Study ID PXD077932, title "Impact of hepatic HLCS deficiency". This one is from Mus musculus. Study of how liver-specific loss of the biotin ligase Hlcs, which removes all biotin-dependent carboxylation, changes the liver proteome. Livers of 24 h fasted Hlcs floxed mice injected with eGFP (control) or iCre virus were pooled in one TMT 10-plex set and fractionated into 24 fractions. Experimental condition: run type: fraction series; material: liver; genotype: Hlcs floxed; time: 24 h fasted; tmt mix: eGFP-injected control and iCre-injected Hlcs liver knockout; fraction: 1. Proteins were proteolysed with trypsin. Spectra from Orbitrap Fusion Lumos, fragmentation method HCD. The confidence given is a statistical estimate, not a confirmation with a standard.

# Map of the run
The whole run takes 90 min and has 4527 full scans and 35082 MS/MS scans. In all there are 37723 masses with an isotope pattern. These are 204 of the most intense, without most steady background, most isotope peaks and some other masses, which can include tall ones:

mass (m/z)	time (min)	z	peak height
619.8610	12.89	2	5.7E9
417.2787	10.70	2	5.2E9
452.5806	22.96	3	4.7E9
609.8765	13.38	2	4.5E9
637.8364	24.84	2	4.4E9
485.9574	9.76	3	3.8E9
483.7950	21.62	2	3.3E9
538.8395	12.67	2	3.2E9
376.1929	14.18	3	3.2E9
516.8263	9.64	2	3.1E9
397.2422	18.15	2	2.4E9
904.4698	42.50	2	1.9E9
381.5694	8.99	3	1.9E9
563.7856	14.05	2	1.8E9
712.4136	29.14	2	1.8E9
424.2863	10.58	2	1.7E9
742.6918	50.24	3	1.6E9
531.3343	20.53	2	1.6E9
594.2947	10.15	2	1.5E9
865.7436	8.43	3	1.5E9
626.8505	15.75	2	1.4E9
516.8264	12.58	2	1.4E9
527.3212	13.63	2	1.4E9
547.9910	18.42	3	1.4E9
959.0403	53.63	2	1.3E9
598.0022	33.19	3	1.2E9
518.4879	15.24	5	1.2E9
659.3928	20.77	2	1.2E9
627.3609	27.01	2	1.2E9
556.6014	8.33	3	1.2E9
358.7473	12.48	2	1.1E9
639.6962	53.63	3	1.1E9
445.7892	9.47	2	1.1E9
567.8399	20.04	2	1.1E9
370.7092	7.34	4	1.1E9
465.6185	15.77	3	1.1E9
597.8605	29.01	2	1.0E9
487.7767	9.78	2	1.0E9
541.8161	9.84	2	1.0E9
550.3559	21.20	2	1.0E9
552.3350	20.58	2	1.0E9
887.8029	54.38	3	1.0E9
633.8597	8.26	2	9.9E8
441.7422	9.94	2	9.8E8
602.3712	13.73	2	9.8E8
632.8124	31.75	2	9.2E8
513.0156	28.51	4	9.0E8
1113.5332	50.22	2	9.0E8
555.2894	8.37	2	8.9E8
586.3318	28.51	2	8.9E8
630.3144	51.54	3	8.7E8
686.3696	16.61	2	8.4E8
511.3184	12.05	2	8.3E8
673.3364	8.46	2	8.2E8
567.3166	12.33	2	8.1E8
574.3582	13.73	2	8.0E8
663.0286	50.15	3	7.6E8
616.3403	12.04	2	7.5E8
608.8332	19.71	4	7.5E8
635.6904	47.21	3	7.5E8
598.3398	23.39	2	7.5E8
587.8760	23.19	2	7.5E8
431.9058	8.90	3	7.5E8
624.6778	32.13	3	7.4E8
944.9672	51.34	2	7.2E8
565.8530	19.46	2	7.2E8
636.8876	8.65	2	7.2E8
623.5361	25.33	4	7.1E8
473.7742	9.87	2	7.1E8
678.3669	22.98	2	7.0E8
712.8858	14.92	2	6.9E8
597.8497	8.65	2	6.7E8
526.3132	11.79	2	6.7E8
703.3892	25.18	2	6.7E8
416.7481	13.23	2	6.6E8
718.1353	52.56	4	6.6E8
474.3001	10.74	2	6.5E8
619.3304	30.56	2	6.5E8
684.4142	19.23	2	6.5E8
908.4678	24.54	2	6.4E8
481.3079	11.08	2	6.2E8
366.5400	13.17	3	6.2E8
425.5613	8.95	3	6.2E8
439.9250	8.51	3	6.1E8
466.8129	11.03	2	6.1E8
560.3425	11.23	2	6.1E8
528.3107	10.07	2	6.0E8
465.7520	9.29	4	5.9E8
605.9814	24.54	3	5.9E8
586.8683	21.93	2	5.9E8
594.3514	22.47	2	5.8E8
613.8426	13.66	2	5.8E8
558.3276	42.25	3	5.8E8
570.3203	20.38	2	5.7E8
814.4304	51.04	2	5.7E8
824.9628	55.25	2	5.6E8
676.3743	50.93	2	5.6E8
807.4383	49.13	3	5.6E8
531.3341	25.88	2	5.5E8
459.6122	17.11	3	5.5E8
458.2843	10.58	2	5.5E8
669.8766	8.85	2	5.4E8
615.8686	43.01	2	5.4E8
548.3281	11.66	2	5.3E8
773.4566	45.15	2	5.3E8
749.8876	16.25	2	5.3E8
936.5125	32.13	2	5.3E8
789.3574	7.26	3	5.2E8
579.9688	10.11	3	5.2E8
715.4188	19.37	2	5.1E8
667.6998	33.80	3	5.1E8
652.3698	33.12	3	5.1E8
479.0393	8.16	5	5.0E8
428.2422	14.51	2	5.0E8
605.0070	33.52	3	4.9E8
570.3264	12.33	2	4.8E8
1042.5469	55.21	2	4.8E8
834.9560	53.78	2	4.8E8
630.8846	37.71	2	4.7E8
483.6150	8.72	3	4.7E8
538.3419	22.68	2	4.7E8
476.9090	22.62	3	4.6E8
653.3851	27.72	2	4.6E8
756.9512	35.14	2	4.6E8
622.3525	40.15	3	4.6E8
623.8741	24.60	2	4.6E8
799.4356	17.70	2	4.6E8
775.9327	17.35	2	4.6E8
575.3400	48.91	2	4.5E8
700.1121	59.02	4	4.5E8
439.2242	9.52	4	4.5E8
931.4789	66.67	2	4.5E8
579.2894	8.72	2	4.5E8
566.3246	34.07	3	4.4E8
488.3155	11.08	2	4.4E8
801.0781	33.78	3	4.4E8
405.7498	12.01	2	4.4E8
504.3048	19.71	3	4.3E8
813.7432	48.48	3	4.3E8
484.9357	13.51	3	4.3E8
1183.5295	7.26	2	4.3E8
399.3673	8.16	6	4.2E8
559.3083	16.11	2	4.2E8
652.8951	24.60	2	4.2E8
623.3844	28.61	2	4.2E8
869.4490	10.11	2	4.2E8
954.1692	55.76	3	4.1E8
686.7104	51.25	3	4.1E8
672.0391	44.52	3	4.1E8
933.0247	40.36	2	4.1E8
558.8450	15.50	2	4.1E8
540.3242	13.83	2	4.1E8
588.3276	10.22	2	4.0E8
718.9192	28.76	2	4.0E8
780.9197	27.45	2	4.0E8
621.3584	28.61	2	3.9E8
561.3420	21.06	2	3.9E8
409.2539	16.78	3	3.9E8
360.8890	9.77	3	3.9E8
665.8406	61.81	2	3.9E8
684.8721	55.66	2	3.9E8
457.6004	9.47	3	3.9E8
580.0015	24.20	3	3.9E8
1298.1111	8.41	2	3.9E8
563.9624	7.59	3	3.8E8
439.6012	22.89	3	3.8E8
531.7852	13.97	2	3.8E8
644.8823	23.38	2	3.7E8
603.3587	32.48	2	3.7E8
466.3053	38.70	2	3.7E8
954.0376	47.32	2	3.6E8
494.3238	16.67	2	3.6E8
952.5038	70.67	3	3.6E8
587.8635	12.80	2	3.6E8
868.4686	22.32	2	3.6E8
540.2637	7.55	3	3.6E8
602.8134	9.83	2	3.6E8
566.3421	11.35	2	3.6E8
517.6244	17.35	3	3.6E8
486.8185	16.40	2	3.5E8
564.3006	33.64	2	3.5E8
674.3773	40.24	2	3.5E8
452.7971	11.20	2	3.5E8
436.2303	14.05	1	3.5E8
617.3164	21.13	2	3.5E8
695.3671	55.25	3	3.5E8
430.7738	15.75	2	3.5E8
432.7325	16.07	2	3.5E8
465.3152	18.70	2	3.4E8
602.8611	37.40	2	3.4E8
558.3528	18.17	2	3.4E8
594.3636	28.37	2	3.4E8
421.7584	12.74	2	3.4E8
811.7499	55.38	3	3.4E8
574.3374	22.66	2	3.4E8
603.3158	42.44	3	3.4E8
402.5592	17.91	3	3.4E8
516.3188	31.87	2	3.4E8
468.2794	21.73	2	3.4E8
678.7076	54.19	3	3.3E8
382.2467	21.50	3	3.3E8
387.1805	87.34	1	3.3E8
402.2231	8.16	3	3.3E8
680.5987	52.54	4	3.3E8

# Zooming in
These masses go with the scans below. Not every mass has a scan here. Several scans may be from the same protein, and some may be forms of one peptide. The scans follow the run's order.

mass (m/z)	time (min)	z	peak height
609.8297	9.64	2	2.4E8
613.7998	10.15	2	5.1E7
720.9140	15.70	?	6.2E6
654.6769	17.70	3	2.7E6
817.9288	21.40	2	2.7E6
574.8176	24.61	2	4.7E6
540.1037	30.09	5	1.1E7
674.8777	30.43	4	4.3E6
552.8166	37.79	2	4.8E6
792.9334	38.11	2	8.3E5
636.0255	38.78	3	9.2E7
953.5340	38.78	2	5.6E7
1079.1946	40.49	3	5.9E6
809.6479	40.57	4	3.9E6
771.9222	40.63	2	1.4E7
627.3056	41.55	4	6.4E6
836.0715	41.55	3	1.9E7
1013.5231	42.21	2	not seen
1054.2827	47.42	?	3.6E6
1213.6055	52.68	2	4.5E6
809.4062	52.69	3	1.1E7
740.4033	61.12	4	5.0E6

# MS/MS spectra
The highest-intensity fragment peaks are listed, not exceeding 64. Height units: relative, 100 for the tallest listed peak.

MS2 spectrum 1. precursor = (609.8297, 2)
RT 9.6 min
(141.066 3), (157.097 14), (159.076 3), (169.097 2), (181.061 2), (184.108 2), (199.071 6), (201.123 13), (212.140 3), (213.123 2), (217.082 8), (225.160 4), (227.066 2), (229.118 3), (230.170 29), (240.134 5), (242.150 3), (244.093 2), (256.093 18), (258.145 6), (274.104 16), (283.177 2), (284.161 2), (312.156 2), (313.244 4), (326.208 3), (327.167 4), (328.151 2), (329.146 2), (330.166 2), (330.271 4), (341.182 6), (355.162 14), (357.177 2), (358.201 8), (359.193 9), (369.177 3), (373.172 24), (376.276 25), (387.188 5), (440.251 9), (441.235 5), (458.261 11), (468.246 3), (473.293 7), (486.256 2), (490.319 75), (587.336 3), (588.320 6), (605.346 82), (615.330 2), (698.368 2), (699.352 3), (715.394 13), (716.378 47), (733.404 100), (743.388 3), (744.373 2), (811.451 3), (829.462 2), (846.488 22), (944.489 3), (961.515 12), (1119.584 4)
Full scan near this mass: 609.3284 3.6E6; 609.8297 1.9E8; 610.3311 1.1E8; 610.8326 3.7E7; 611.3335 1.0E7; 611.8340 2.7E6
Identified fragments: y(1) (376.276); y(2) (490.319); y(3) (605.346); y(4) (733.404); y(5) (846.488); y(6) (961.515); y(8) (1119.584); b(2) (157.097); b(3) (258.145); b(4) (373.172); b(5) (486.256); y(2)-NH3 (473.293); y(3)-H2O (587.336); y(3)-NH3 (588.320); y(4)-H2O (715.394); y(4)-NH3 (716.378); y(4)-H2O++ (358.201); y(5)-NH3 (829.462); y(6)-NH3 (944.489); b(3)-H2O (240.134); b(4)-H2O (355.162); b(5)-H2O (468.246); a(5) (458.261); int(GT-H2O) (141.066); int(GT) (159.076); int(TD-H2O) (199.071); int(DI-CO) (201.123); int(TD) (217.082); int(DI) (229.118); int(IQ) (242.150); int(QD) (244.093); int(GTD-H2O) (256.093); int(GTD) (274.104); int(TDI-H2O) (312.156); int(TDI) (330.166); int(DIQ) (357.177); int(GTDI) (387.188); intact tag (230.170)
First choice: VGTDIQDNK(tmt) [0.99]
Source protein: Farnesyl pyrophosphate synthase (Fdps, Q920E5)

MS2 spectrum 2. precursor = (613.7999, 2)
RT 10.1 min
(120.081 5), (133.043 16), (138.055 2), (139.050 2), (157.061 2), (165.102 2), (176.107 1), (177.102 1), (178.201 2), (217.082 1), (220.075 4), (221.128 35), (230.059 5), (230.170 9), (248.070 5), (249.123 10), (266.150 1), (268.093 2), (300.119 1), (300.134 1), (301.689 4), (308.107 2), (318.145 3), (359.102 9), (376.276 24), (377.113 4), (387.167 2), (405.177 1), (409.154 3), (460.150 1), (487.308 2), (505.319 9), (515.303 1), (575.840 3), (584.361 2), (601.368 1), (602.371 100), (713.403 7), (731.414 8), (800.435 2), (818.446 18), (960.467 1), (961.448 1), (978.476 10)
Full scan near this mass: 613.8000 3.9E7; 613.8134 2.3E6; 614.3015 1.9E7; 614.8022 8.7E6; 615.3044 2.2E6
Identified fragments: y(1) (376.276); y(2) (505.319); y(3) (602.371); y(4) (731.414); y(5) (818.446); y(6) (978.476); b(2) (249.123); b(3) (409.154); y(2)-H2O (487.308); y(3)-H2O (584.361); y(4)-H2O (713.403); y(5)-H2O (800.435); y(6)-H2O (960.467); y(6)-NH3 (961.448); a(2) (221.128); int(SE) (217.082); int(C(cam)S-CO) (220.075); int(C(cam)S-H2O) (230.059); int(C(cam)S) (248.070); int(FC(cam)) (308.107); int(C(cam)SE-H2O) (359.102); int(C(cam)SE) (377.113); immonium F (120.081); immonium C(cam) (133.043); intact tag (230.170)
First choice: TFC(cam)SEPEK(tmt) [0.99]
Source protein: Ceruloplasmin (Cp, Q61147)

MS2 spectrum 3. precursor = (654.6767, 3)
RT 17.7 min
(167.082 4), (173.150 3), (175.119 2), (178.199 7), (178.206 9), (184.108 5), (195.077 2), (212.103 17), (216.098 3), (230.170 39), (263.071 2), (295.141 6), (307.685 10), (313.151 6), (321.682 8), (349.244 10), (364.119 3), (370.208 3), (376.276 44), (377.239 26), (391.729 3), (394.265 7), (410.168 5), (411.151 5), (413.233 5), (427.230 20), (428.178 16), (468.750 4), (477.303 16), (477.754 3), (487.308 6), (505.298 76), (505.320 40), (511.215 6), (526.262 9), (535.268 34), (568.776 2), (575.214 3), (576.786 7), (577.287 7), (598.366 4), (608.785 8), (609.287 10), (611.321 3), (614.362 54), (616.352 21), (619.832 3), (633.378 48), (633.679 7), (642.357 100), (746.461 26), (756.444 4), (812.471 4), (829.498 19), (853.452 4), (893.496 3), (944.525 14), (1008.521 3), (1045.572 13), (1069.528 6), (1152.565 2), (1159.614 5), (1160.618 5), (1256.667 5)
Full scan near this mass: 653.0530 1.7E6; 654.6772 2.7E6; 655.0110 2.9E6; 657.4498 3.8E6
Identified fragments: y(1) (376.276); y(2) (505.320); y(3) (633.378); y(4) (746.461); y(5) (893.496); y(6) (1008.521); b(1) (377.239); b(2) (505.298); b(3) (642.357); b(3)++ (321.682); b(4)++ (370.208); b(5) (853.452); b(5)++ (427.230); b(6)++ (477.754); b(7) (1069.528); b(7)++ (535.268); b(8)++ (608.785); y(2)-H2O (487.308); y(3)-NH3 (616.352); y(5)-CH4SO (829.498); y(6)-CH4SO (944.525); y(7)-CH4SO (1045.572); y(8)-CH4SO (1159.614); y(9)-CH4SO (1256.667); b(6)-H2O++ (468.750); b(7)-H2O++ (526.262); b(8)-CH4SO (1152.565); a(1) (349.244); a(2) (477.303); a(3) (614.362); int(PN-CO) (184.108); int(PN) (212.103); int(NT) (216.098); int(DM(ox)) (263.071); int(PNT-H2O) (295.141); int(PNT) (313.151); int(TDM(ox)) (364.119); int(PNTD) (428.178); int(PNTDM(ox)) (575.214); intact tag (230.170); b(8)++ isotope (609.287); y(8)-CH4SO isotope (1160.618)
First choice: (tmt)-FQHPNTDM(ox)LQEK(tmt) [0.99]
Source protein: Caveolae-associated protein 2 (Cavin2, Q63918)

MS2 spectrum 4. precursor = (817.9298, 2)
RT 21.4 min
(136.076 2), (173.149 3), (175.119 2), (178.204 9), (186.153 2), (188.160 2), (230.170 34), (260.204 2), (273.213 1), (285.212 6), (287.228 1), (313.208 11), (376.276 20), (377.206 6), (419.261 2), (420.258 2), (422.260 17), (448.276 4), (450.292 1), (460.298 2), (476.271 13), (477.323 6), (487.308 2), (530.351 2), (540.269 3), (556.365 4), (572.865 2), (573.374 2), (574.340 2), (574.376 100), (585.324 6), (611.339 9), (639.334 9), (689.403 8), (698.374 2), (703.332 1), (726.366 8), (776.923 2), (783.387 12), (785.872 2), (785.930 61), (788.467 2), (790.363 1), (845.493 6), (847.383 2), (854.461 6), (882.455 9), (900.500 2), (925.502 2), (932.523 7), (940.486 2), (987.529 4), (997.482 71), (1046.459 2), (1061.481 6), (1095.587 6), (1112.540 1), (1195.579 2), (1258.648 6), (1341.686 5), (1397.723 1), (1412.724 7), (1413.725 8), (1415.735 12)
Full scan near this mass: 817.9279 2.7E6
Identified fragments: y(1) (376.276); y(2) (477.323); y(3) (574.376); y(4) (689.403); y(5) (788.467); y(6) (845.493); y(7) (932.523); y(8) (1095.587); y(9) (1258.648); b(1) (377.206); b(2) (540.269); b(3) (703.332); b(4) (790.363); b(5) (847.383); b(7) (1061.481); y(2)-NH3 (460.298); y(3)-H2O (556.365); b(2)-CH4SO (476.271); b(3)-CH4SO (639.334); b(4)-CH4SO (726.366); b(5)-CH4SO (783.387); b(6)-CH4SO (882.455); b(7)-CH4SO (997.482); b(9)-CH4SO (1195.579); precursor-CH4SO++ (785.930); immonium Y (136.076); intact tag (230.170)
First choice: (tmt)-M(ox)YYSGVDPTK(tmt) [0.99]
Source protein: Ceruloplasmin (Cp, Q61147)

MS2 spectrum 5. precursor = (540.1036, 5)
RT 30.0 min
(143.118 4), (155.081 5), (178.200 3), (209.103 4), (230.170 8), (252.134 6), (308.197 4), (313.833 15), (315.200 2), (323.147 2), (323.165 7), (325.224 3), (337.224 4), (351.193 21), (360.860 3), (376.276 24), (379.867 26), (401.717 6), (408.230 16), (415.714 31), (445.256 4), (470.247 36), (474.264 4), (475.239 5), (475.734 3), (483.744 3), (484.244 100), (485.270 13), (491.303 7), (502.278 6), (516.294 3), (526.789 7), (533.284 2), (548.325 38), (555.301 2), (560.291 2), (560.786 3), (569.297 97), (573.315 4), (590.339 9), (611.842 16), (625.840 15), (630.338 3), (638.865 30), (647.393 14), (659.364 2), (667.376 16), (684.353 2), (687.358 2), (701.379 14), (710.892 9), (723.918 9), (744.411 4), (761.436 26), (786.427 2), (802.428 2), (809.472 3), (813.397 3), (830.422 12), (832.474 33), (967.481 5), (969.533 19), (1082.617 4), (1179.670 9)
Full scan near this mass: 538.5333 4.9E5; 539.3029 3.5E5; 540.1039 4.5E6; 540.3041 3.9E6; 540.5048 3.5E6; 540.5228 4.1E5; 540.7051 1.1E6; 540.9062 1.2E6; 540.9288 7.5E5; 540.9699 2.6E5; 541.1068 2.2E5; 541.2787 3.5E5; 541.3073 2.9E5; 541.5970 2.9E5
Identified fragments: y(1) (376.276); y(2) (491.303); y(3) (548.325); y(4) (647.393); y(5) (761.436); y(6) (832.474); y(7) (969.533); y(7)++ (485.270); y(8) (1082.617); y(9) (1179.670); y(9)++ (590.339); y(10)++ (638.865); y(11)++ (667.376); y(11)+++ (445.256); y(12)++ (723.918); b(4) (701.379); b(4)++ (351.193); b(5) (830.422); b(5)++ (415.714); b(6) (967.481); b(6)++ (484.244); b(6)+++ (323.165); b(7)+++ (360.860); b(8)++ (569.297); b(8)+++ (379.867); b(9)++ (625.840); b(11)++ (710.892); b(11)+++ (474.264); y(5)-NH3 (744.411); y(6)-NH3++ (408.230); b(4)-NH3 (684.353); b(5)-NH3 (813.397); b(6)-H2O++ (475.239); b(6)-NH3++ (475.734); b(8)-H2O++ (560.291); b(8)-NH3++ (560.786); a(5) (802.428); int(GP) (155.081); int(HA) (209.103); int(GPP) (252.134); int(PPI) (308.197); int(HAN) (323.147); int(PPIHA) (516.294); int(PIHAN) (533.284); int(PPIHAN) (630.338); intact tag (230.170)
First choice: (tmt)-RAEDEHLGILGPPIHANVGDK(tmt) [0.99]
Source protein: Ceruloplasmin (Cp, Q61147)

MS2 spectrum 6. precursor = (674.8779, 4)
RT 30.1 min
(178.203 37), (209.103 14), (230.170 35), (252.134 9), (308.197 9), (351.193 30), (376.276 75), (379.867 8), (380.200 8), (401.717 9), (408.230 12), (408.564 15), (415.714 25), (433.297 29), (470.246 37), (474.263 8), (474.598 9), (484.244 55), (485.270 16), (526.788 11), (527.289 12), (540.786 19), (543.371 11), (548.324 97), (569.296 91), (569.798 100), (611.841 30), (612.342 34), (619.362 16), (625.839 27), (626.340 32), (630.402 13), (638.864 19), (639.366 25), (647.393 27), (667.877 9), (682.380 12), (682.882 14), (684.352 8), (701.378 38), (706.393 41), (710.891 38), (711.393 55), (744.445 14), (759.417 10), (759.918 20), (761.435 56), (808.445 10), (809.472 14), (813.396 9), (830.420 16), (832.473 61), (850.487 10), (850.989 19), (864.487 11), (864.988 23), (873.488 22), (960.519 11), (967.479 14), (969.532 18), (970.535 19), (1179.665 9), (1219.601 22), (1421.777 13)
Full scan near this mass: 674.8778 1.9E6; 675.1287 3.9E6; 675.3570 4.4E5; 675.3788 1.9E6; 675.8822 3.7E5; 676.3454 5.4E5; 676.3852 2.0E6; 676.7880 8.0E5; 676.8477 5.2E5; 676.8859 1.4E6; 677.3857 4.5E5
Same neutral mass as scan 5, at another charge and at about the same time. The peaks in common include that scan's y(3), y(4), y(5), y(6), y(7), y(7)++, y(9) and y(10)++.
Identified fragments: y(1) (376.276); y(3) (548.324); y(4) (647.393); y(5) (761.435); y(6) (832.473); y(7) (969.532); y(7)++ (485.270); y(9) (1179.665); y(10)++ (638.864); b(4) (701.378); b(4)++ (351.193); b(5) (830.420); b(5)++ (415.714); b(6) (967.479); b(6)++ (484.244); b(7)++ (540.786); b(8)++ (569.296); b(8)+++ (379.867); b(9)++ (625.839); b(10)++ (682.380); b(11)++ (710.891); b(11)+++ (474.263); b(12)++ (759.417); b(14)++ (864.487); y(6)-NH3++ (408.230); b(4)-NH3 (684.352); b(5)-NH3 (813.396); int(HA) (209.103); int(GPP) (252.134); int(PPI) (308.197); intact tag (230.170); b(8)+++ isotope (380.200); b(11)+++ isotope (474.598); b(8)++ isotope (569.798); b(9)++ isotope (626.340); y(10)++ isotope (639.366); b(10)++ isotope (682.882); b(11)++ isotope (711.393); b(14)++ isotope (864.988); y(7) isotope (970.535)
First choice: (tmt)-RAEDEHLGILGPPIHANVGDK(tmt) [0.99]
Source protein: Ceruloplasmin (Cp, Q61147)

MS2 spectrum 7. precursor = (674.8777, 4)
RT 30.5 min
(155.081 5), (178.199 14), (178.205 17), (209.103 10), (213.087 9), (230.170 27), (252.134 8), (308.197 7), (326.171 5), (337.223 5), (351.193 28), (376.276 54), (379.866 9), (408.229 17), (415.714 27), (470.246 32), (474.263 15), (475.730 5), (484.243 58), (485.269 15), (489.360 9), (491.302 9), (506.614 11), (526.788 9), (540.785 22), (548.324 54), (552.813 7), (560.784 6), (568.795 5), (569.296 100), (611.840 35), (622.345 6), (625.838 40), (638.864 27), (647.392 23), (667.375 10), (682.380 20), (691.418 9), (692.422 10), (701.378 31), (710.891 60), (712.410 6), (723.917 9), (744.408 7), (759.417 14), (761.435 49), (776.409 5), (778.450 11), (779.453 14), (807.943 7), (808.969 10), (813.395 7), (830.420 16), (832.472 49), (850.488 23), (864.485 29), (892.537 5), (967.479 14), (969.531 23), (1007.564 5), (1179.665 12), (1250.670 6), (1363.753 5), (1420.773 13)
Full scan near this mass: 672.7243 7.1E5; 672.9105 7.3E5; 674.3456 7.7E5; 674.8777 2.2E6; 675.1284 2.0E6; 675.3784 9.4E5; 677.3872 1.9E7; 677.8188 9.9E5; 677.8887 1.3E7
Same neutral mass as scan 5, in a different charge state and at about the same time. Shared peaks include scan 5's y(5), y(6), y(7), y(7)++, y(9), y(10)++, y(11)++ and y(12)++.
Identified fragments: y(1) (376.276); y(2) (491.302); y(3) (548.324); y(4) (647.392); y(5) (761.435); y(6) (832.472); y(7) (969.531); y(7)++ (485.269); y(9) (1179.665); y(10)++ (638.864); y(11)++ (667.375); y(12)++ (723.917); y(14)++ (808.969); b(4) (701.378); b(4)++ (351.193); b(5) (830.420); b(5)++ (415.714); b(6) (967.479); b(6)++ (484.243); b(7)++ (540.785); b(8)++ (569.296); b(8)+++ (379.866); b(9) (1250.670); b(9)++ (625.838); b(10) (1363.753); b(10)++ (682.380); b(11) (1420.773); b(11)++ (710.891); b(11)+++ (474.263); b(12)++ (759.417); b(12)+++ (506.614); b(13)++ (807.943); b(14)++ (864.485); b(15)+++ (622.345); y(5)-NH3 (744.408); y(6)-NH3++ (408.229); b(5)-NH3 (813.395); b(6)-NH3++ (475.730); b(8)-NH3++ (560.784); int(GP) (155.081); int(HA) (209.103); int(GPP) (252.134); int(PPI) (308.197); intact tag (230.170)
First choice: (tmt)-RAEDEHLGILGPPIHANVGDK(tmt) [0.99]
Source protein: Ceruloplasmin (Cp, Q61147)

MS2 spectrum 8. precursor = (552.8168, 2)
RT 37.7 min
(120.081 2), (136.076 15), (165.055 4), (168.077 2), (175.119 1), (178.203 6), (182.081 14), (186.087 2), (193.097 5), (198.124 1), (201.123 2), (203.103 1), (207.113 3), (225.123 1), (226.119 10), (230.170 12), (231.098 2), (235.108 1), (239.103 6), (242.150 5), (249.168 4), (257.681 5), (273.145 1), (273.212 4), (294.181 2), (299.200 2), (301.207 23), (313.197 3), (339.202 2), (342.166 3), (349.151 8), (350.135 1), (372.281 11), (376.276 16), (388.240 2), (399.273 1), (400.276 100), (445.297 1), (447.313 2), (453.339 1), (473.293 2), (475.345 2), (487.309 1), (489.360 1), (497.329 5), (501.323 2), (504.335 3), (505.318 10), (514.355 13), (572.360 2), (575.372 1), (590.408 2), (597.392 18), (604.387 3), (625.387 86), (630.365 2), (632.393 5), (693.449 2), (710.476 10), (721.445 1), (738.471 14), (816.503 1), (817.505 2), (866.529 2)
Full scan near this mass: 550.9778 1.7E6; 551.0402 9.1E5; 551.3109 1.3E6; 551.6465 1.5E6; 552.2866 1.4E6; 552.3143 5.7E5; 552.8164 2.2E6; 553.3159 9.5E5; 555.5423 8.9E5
Identified fragments: y(1) (182.081); y(2) (239.103); b(1) (301.207); b(2) (400.276); b(3) (497.329); b(4) (625.387); b(5) (738.471); b(6) (866.529); y(3)-H2O (349.151); y(3)-NH3 (350.135); b(5)-NH3 (721.445); a(1) (273.212); a(2) (372.281); a(4) (597.392); a(5) (710.476); int(QG) (186.087); int(PQ-CO) (198.124); int(PQ) (226.119); int(QL) (242.150); int(PQL) (339.202); immonium Y (136.076); intact tag (230.170)
First choice: (tmt)-AVPQLQGY [0.99]
Source protein: Large ribosomal subunit protein eL6 (Rpl6, P47911)

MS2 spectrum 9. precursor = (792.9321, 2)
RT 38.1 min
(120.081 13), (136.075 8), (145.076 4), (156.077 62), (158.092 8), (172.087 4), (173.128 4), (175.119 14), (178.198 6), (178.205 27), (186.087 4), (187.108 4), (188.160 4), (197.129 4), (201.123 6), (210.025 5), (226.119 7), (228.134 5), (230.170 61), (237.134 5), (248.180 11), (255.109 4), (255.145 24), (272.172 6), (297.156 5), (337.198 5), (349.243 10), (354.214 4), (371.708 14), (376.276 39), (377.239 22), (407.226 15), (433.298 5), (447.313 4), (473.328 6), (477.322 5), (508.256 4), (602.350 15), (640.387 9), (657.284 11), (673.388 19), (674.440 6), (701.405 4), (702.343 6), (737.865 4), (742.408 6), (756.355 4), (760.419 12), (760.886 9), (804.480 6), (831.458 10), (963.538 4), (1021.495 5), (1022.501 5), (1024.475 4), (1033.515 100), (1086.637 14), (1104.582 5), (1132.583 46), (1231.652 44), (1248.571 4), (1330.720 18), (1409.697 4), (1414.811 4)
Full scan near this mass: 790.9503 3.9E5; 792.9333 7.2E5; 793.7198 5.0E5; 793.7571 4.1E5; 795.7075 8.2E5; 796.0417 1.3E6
Identified fragments: y(1) (156.077); y(2) (255.145); y(3) (354.214); b(1) (377.239); b(3) (602.350); b(4) (673.388); b(5) (760.419); b(6) (831.458); b(8) (1033.515); b(9) (1132.583); b(10) (1231.652); b(11) (1330.720); y(2)-H2O (237.134); b(5)-H2O (742.408); a(1) (349.243); a(9) (1104.582); int(PQ) (226.119); int(PQA) (297.156); immonium F (120.081); intact tag (230.170)
First choice: (tmt)-FPQASASDVVVVH [0.99]
Source protein: 3-ketoacyl-CoA thiolase A, peroxisomal (Acaa1a, Q921H8)

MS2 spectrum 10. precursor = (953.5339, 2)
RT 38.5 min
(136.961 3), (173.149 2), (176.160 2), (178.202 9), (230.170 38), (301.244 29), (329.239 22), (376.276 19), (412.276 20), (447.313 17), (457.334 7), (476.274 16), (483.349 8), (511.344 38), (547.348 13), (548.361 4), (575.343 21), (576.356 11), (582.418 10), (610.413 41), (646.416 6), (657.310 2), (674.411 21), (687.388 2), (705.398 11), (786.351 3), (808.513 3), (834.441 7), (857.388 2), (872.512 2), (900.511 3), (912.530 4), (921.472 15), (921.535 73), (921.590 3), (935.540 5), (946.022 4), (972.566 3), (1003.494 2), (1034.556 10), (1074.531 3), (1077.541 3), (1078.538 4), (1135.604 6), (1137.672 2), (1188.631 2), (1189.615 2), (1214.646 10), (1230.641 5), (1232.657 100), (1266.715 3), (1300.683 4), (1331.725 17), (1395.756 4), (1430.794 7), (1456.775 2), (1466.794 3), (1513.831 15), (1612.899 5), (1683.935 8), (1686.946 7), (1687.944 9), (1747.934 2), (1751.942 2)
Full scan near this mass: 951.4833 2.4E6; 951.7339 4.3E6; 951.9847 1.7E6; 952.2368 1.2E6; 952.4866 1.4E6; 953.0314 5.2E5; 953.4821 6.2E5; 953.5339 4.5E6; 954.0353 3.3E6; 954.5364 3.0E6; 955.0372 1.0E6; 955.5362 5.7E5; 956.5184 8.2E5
Identified fragments: y(1) (376.276); y(2) (447.313); y(3) (576.356); y(4) (705.398); y(5) (834.441); y(6) (921.472); y(7) (1034.556); y(8) (1135.604); y(9) (1232.657); y(10) (1331.725); y(11) (1430.794); b(1) (329.239); b(2) (476.274); b(3) (575.343); b(4) (674.411); b(6) (872.512); y(4)-H2O (687.388); y(9)-H2O (1214.646); y(12)-CH4SO (1513.831); b(2)-CH4SO (412.276); b(3)-CH4SO (511.344); b(4)-CH4SO (610.413); b(6)-CH4SO (808.513); b(9)-CH4SO (1137.672); b(10)-CH4SO (1266.715); b(11)-CH4SO (1395.756); b(12)-CH4SO (1466.794); a(1) (301.244); a(3) (547.348); a(4) (646.416); precursor-CH4SO++ (921.535); int(PTLSEE) (657.310); intact tag (230.170)
First choice: (tmt)-VM(ox)VVPTLSEEEAK(tmt) [0.99]
Source protein: Peroxiredoxin-6 (Prdx6, O08709)

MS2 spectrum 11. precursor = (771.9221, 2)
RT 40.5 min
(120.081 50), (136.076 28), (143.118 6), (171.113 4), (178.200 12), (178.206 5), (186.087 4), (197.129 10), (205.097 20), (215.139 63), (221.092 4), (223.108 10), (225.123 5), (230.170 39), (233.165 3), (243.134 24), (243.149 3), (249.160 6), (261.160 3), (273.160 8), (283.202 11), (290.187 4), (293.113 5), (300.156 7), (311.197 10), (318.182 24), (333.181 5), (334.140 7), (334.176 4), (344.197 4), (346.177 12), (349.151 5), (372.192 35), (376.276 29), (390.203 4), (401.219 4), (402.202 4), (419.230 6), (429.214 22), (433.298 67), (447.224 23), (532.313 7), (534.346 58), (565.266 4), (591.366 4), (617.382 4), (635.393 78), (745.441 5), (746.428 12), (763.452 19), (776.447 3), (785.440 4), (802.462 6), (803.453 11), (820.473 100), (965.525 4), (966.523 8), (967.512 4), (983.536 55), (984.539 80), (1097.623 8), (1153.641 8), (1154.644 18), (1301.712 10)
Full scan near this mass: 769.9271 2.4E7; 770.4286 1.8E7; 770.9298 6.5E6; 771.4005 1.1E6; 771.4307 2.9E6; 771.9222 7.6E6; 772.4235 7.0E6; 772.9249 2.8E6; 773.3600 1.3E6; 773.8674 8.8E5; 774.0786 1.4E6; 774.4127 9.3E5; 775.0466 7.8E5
Identified fragments: y(1) (376.276); y(2) (433.298); y(3) (534.346); y(4) (635.393); y(5) (763.452); y(6) (820.473); y(7) (983.536); y(9) (1153.641); b(2) (243.134); b(3) (390.203); b(4) (447.224); y(4)-H2O (617.382); y(5)-H2O (745.441); y(5)-NH3 (746.428); y(6)-H2O (802.462); y(6)-NH3 (803.453); y(7)-H2O (965.525); b(2)-H2O (225.123); b(3)-H2O (372.192); b(4)-H2O (429.214); a(2) (215.139); a(4) (419.230); int(GL-CO) (143.118); int(GL) (171.113); int(GQ) (186.087); int(FG) (205.097); int(YG) (221.092); int(IF-CO) (233.165); int(IF) (261.160); int(IFG) (318.182); int(GLY) (334.176); int(YGQ) (349.151); immonium F (120.081); immonium Y (136.076); intact tag (230.170)
First choice: EIFGLYGQTTGK(tmt) [0.99]
Source protein: small monomeric GTPase (Sar1a, Q99JZ4)

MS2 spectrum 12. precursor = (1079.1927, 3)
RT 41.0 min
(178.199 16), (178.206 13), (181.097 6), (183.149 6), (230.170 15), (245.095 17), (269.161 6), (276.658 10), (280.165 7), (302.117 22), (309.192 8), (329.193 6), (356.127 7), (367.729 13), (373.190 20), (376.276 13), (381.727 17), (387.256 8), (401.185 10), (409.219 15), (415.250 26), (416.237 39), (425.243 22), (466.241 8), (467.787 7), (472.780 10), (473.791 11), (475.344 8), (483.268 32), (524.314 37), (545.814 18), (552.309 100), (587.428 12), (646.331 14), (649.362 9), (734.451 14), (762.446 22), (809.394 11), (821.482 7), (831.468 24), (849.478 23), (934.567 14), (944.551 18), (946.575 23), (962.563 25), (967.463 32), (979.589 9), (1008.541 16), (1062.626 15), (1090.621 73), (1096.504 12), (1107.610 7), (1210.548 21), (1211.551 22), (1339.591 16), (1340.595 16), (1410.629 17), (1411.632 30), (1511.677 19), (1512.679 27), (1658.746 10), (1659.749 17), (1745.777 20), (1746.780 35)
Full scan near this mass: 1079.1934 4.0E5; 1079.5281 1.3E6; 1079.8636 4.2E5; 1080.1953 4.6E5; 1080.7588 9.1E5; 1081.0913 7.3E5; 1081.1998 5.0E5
Identified fragments: y(3) (329.193); y(5) (483.268); y(6) (646.331); y(7) (809.394); y(9) (967.463); y(10) (1096.504); y(11) (1210.548); y(12) (1339.591); y(13) (1410.629); y(14) (1511.677); y(15) (1658.746); y(16) (1745.777); b(2) (415.250); b(3) (552.309); b(3)++ (276.658); b(4) (649.362); b(5) (762.446); b(5)++ (381.727); b(6) (849.478); b(6)++ (425.243); b(7) (962.563); b(8) (1090.621); b(8)++ (545.814); y(4)-NH3 (409.219); y(5)-NH3 (466.241); b(6)-H2O (831.468); b(6)-H2O++ (416.237); b(7)-H2O (944.551); b(7)-H2O++ (472.780); a(2) (387.256); a(3) (524.314); a(5) (734.451); a(6) (821.482); a(7) (934.567); a(8) (1062.626); int(PM(ox)) (245.095); int(PM(ox)G) (302.117); int(PM(ox)GV) (401.185); intact tag (230.170); y(11) isotope (1211.551); y(12) isotope (1340.595); y(13) isotope (1411.632); y(14) isotope (1512.679); y(15) isotope (1659.749); y(16) isotope (1746.780)
First choice: (tmt)-GQHPLSIQPM(ox)GVSFTAENEGTYYGPPGR [0.99]
Source protein: Ceruloplasmin (Cp, Q61147)

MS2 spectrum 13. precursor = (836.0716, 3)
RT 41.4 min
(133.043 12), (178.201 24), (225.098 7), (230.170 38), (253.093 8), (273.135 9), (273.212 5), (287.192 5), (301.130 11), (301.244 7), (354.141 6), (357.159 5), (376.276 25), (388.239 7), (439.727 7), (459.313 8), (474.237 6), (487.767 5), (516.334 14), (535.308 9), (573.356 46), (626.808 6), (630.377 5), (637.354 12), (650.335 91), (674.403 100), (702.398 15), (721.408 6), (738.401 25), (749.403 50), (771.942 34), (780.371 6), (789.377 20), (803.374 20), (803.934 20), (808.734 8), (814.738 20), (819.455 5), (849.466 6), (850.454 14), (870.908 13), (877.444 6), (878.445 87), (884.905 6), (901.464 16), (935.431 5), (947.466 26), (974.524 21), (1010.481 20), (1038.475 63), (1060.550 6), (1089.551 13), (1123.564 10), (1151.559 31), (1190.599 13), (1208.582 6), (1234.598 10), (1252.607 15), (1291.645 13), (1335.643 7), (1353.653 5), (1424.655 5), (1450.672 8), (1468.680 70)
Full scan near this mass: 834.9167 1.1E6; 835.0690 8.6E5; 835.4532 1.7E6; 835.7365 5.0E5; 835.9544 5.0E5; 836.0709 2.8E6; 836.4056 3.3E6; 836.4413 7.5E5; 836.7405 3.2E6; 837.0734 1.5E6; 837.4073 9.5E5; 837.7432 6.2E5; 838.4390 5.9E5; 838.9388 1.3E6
Identified fragments: y(1) (376.276); y(4) (637.354); y(5) (738.401); y(6) (901.464); b(1) (287.192); b(2) (388.239); b(3) (535.308); b(4) (650.335); b(5) (749.403); b(6) (878.445); b(7) (1038.475); b(8) (1151.559); b(9) (1252.607); b(10) (1353.653); b(11) (1468.680); b(12)++ (803.374); b(13)++ (884.905); b(14)++ (935.431); y(2)-CH4SO (459.313); y(3)-CH4SO (516.334); y(4)-CH4SO (573.356); y(5)-CH4SO (674.403); y(7)-CH4SO (974.524); y(8)-CH4SO (1089.551); y(9)-CH4SO (1190.599); y(10)-CH4SO (1291.645); b(9)-H2O (1234.598); b(10)-H2O (1335.643); b(11)-H2O (1450.672); a(5) (721.408); a(6) (850.454); a(7) (1010.481); a(8) (1123.564); precursor-CH4SO+++ (814.738); int(DH-CO) (225.098); int(DH) (253.093); int(HY-CO) (273.135); int(HY) (301.130); int(TDH) (354.141); immonium C(cam) (133.043); intact tag (230.170)
First choice: (tmt)-GTFDVEC(cam)LTTDHYTGGM(ox)K(tmt) [0.99]
Source protein: Ceruloplasmin (Cp, Q61147)

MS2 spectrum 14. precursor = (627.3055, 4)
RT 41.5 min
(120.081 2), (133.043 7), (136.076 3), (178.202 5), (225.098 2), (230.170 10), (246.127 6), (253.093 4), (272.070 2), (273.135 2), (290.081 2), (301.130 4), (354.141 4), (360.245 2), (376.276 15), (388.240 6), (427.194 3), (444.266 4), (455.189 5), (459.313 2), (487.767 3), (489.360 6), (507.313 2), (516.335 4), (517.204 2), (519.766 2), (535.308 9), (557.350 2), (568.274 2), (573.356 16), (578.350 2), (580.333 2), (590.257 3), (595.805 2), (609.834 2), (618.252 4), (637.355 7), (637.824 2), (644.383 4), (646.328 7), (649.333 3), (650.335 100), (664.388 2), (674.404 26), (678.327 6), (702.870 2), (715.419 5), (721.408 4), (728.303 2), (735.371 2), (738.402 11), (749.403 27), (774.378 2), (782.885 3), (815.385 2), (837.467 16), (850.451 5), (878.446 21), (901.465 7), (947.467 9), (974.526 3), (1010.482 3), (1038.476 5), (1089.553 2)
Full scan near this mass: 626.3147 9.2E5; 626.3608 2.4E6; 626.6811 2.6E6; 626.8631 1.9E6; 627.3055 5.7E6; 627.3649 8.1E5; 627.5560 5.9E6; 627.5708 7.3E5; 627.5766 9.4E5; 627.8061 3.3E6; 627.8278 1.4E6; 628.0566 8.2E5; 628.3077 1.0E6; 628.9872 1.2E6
Same neutral mass as scan 13, at another charge and at about the same time. Recurring here: scan 13's b(4), b(5), b(6), b(7), y(1), y(4), y(5) and y(6).
Identified fragments: y(1) (376.276); y(3) (580.333); y(4) (637.355); y(5) (738.402); y(6) (901.465); y(7)++ (519.766); y(10)++ (678.327); b(2) (388.240); b(3) (535.308); b(4) (650.335); b(5) (749.403); b(6) (878.446); b(7) (1038.476); y(2)-CH4SO (459.313); y(3)-CH4SO (516.335); y(4)-CH4SO (573.356); y(5)-CH4SO (674.404); y(6)-CH4SO (837.467); y(7)-CH4SO (974.526); y(7)-CH4SO++ (487.767); y(8)-CH4SO (1089.553); y(8)-H2O++ (568.274); y(10)-CH4SO++ (646.328); a(2) (360.245); a(3) (507.313); a(5) (721.408); a(6) (850.451); a(7) (1010.482); int(DH-CO) (225.098); int(DH) (253.093); int(EC(cam)-H2O) (272.070); int(HY-CO) (273.135); int(EC(cam)) (290.081); int(HY) (301.130); int(TDH) (354.141); int(TTDH) (455.189); int(TDHY) (517.204); immonium F (120.081); immonium C(cam) (133.043); immonium Y (136.076); intact tag (230.170)
First choice: (tmt)-GTFDVEC(cam)LTTDHYTGGM(ox)K(tmt) [0.99]
Source protein: Ceruloplasmin (Cp, Q61147)

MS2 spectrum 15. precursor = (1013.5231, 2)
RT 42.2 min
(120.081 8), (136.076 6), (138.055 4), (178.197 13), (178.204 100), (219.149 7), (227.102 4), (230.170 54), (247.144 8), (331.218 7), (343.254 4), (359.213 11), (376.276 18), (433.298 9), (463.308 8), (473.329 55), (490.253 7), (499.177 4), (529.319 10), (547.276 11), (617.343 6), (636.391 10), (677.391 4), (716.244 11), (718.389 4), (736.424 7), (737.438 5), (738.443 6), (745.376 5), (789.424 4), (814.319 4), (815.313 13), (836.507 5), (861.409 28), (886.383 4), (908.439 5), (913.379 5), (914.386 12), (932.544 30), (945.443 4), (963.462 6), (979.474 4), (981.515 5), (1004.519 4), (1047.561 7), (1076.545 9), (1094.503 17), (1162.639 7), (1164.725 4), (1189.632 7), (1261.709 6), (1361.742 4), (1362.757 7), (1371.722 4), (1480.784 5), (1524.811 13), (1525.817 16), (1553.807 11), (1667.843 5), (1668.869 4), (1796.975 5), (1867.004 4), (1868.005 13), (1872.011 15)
Identified fragments: y(1) (376.276); y(2) (463.308); y(4) (736.424); y(6) (932.544); y(7) (1047.561); y(13) (1667.843); b(1) (359.213); b(2) (490.253); b(3) (547.276); b(5) (745.376); b(6) (908.439); b(7) (979.474); b(8) (1094.503); a(1) (331.218); precursor-H2O++ (1004.519); immonium Y (136.076); intact tag (230.170)
First choice: (tmt)-EMGPTYADPVC(cam)LSK(tmt) [0.99]
Source protein: Ceruloplasmin (Cp, Q61147)

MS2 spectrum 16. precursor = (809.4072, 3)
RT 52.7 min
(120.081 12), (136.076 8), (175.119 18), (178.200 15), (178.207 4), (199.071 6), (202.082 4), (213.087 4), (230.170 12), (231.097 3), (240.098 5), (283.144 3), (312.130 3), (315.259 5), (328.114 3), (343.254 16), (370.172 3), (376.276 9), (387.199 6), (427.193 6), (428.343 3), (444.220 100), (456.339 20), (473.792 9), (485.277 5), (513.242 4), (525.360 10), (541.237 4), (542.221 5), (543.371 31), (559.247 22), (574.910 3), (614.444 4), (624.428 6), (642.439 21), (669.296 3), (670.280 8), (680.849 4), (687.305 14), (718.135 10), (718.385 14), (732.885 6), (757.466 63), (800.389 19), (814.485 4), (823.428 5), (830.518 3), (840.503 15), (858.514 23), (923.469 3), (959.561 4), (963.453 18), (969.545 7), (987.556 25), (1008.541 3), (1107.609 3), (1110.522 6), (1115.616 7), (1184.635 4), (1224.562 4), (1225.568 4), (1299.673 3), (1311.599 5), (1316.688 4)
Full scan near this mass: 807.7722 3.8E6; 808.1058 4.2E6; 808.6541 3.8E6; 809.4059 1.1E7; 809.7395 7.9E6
Identified fragments: y(1) (175.119); y(3) (387.199); y(4) (444.220); y(5) (559.247); y(6) (687.305); y(7) (800.389); y(8) (963.453); y(9) (1110.522); y(10) (1224.562); y(11) (1311.599); b(1) (343.254); b(2) (456.339); b(3) (543.371); b(4) (642.439); b(5) (757.466); b(6) (858.514); b(7) (987.556); b(8) (1115.616); b(10) (1316.688); y(3)-NH3 (370.172); y(4)-NH3 (427.193); y(5)-H2O (541.237); y(5)-NH3 (542.221); y(6)-H2O (669.296); y(6)-NH3 (670.280); b(3)-H2O (525.360); b(4)-H2O (624.428); b(6)-H2O (840.503); b(7)-H2O (969.545); b(9)-H2O (1184.635); b(10)-NH3 (1299.673); a(1) (315.259); a(2) (428.343); a(4) (614.444); a(6) (830.518); a(7) (959.561); int(SN) (202.082); int(PD) (213.087); int(TE) (231.097); immonium F (120.081); immonium Y (136.076); intact tag (230.170); y(10) isotope (1225.568)
First choice: (tmt)-LISVDTEQSNFYLQN(deam)GPDR [0.99]
Source protein: Ceruloplasmin (Cp, Q61147)

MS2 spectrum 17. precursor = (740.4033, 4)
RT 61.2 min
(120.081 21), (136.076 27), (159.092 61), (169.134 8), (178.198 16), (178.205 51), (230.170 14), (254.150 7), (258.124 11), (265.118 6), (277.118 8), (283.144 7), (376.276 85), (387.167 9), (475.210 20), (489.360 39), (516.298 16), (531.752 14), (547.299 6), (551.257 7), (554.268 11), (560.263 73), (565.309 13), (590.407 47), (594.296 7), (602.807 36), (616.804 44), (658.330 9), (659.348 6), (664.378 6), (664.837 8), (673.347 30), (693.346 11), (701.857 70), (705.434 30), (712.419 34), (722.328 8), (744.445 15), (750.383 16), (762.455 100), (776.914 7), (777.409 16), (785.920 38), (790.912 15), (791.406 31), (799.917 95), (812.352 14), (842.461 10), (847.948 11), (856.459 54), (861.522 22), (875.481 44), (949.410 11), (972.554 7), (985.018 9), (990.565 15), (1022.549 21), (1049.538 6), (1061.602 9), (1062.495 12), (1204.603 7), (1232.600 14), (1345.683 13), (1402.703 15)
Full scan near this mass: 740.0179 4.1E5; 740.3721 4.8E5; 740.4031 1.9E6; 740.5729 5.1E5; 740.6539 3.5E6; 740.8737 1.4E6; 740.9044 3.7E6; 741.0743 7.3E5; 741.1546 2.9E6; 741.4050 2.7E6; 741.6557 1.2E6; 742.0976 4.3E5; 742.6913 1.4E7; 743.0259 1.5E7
Identified fragments: y(1) (376.276); y(2) (489.360); y(3) (590.407); y(4) (705.434); y(5) (762.455); y(6) (861.522); y(7) (990.565); y(8) (1061.602); b(5) (554.268); b(7) (812.352); b(8) (949.410); b(8)++ (475.210); b(9) (1062.495); b(9)++ (531.752); b(10)++ (560.263); b(11) (1232.600); b(11)++ (616.804); b(12) (1345.683); b(12)++ (673.347); b(13) (1402.703); b(13)++ (701.857); b(14)++ (750.383); b(15)++ (799.917); b(16)++ (856.459); b(18)++ (985.018); b(19)++ (1049.538); y(5)-H2O (744.445); y(7)-H2O (972.554); b(10)-H2O++ (551.257); b(12)-NH3++ (664.837); b(13)-NH3++ (693.346); b(15)-H2O++ (790.912); b(15)-NH3++ (791.406); b(16)-NH3++ (847.948); a(11) (1204.603); int(GPV) (254.150); int(WA) (258.124); int(WAE) (387.167); immonium W (159.092); intact tag (230.170)
First choice: QRGPDEEHLGILGPVIWAEVGDTIK(tmt) [0.98]
Source protein: Ceruloplasmin (Cp, Q61147)

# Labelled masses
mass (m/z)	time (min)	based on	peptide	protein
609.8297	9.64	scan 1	VGTDIQDNK(tmt)	Fdps
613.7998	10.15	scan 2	TFC(cam)SEPEK(tmt)	Cp
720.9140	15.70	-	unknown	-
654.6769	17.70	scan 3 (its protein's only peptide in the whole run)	(tmt)-FQHPNTDM(ox)LQEK(tmt)	Cavin2 (rests on one peptide)
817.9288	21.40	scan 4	(tmt)-M(ox)YYSGVDPTK(tmt)	Cp
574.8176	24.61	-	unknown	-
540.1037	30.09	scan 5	(tmt)-RAEDEHLGILGPPIHANVGDK(tmt)	Cp
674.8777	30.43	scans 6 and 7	(tmt)-RAEDEHLGILGPPIHANVGDK(tmt)	Cp
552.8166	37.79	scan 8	(tmt)-AVPQLQGY	Rpl6
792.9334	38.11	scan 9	(tmt)-FPQASASDVVVVH	Acaa1a
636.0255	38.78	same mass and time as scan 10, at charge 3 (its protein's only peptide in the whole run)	(tmt)-VM(ox)VVPTLSEEEAK(tmt)	Prdx6 (rests on one peptide)
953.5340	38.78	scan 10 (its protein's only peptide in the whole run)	(tmt)-VM(ox)VVPTLSEEEAK(tmt)	Prdx6 (rests on one peptide)
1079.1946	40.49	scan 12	(tmt)-GQHPLSIQPM(ox)GVSFTAENEGTYYGPPGR	Cp
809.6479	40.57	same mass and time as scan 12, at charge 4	(tmt)-GQHPLSIQPM(ox)GVSFTAENEGTYYGPPGR	Cp
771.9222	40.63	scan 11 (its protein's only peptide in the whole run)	EIFGLYGQTTGK(tmt)	Sar1a (rests on one peptide)
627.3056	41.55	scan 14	(tmt)-GTFDVEC(cam)LTTDHYTGGM(ox)K(tmt)	Cp
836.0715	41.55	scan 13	(tmt)-GTFDVEC(cam)LTTDHYTGGM(ox)K(tmt)	Cp
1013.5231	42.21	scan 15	(tmt)-EMGPTYADPVC(cam)LSK(tmt)	Cp
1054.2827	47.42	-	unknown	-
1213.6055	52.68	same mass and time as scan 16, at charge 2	(tmt)-LISVDTEQSNFYLQN(deam)GPDR	Cp
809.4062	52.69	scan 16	(tmt)-LISVDTEQSNFYLQN(deam)GPDR	Cp
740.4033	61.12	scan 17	QRGPDEEHLGILGPVIWAEVGDTIK(tmt)	Cp

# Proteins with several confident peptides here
- Scans 2, 4, 5, 6, 7, 12, 13, 14, 15, 16 and 17: 8 peptides of Ceruloplasmin (Cp, Q61147). These scans cover residues 44-62, 237-244, 437-461, 468-495, 519-542, 688-705 and 794-814 of its 1061 residues.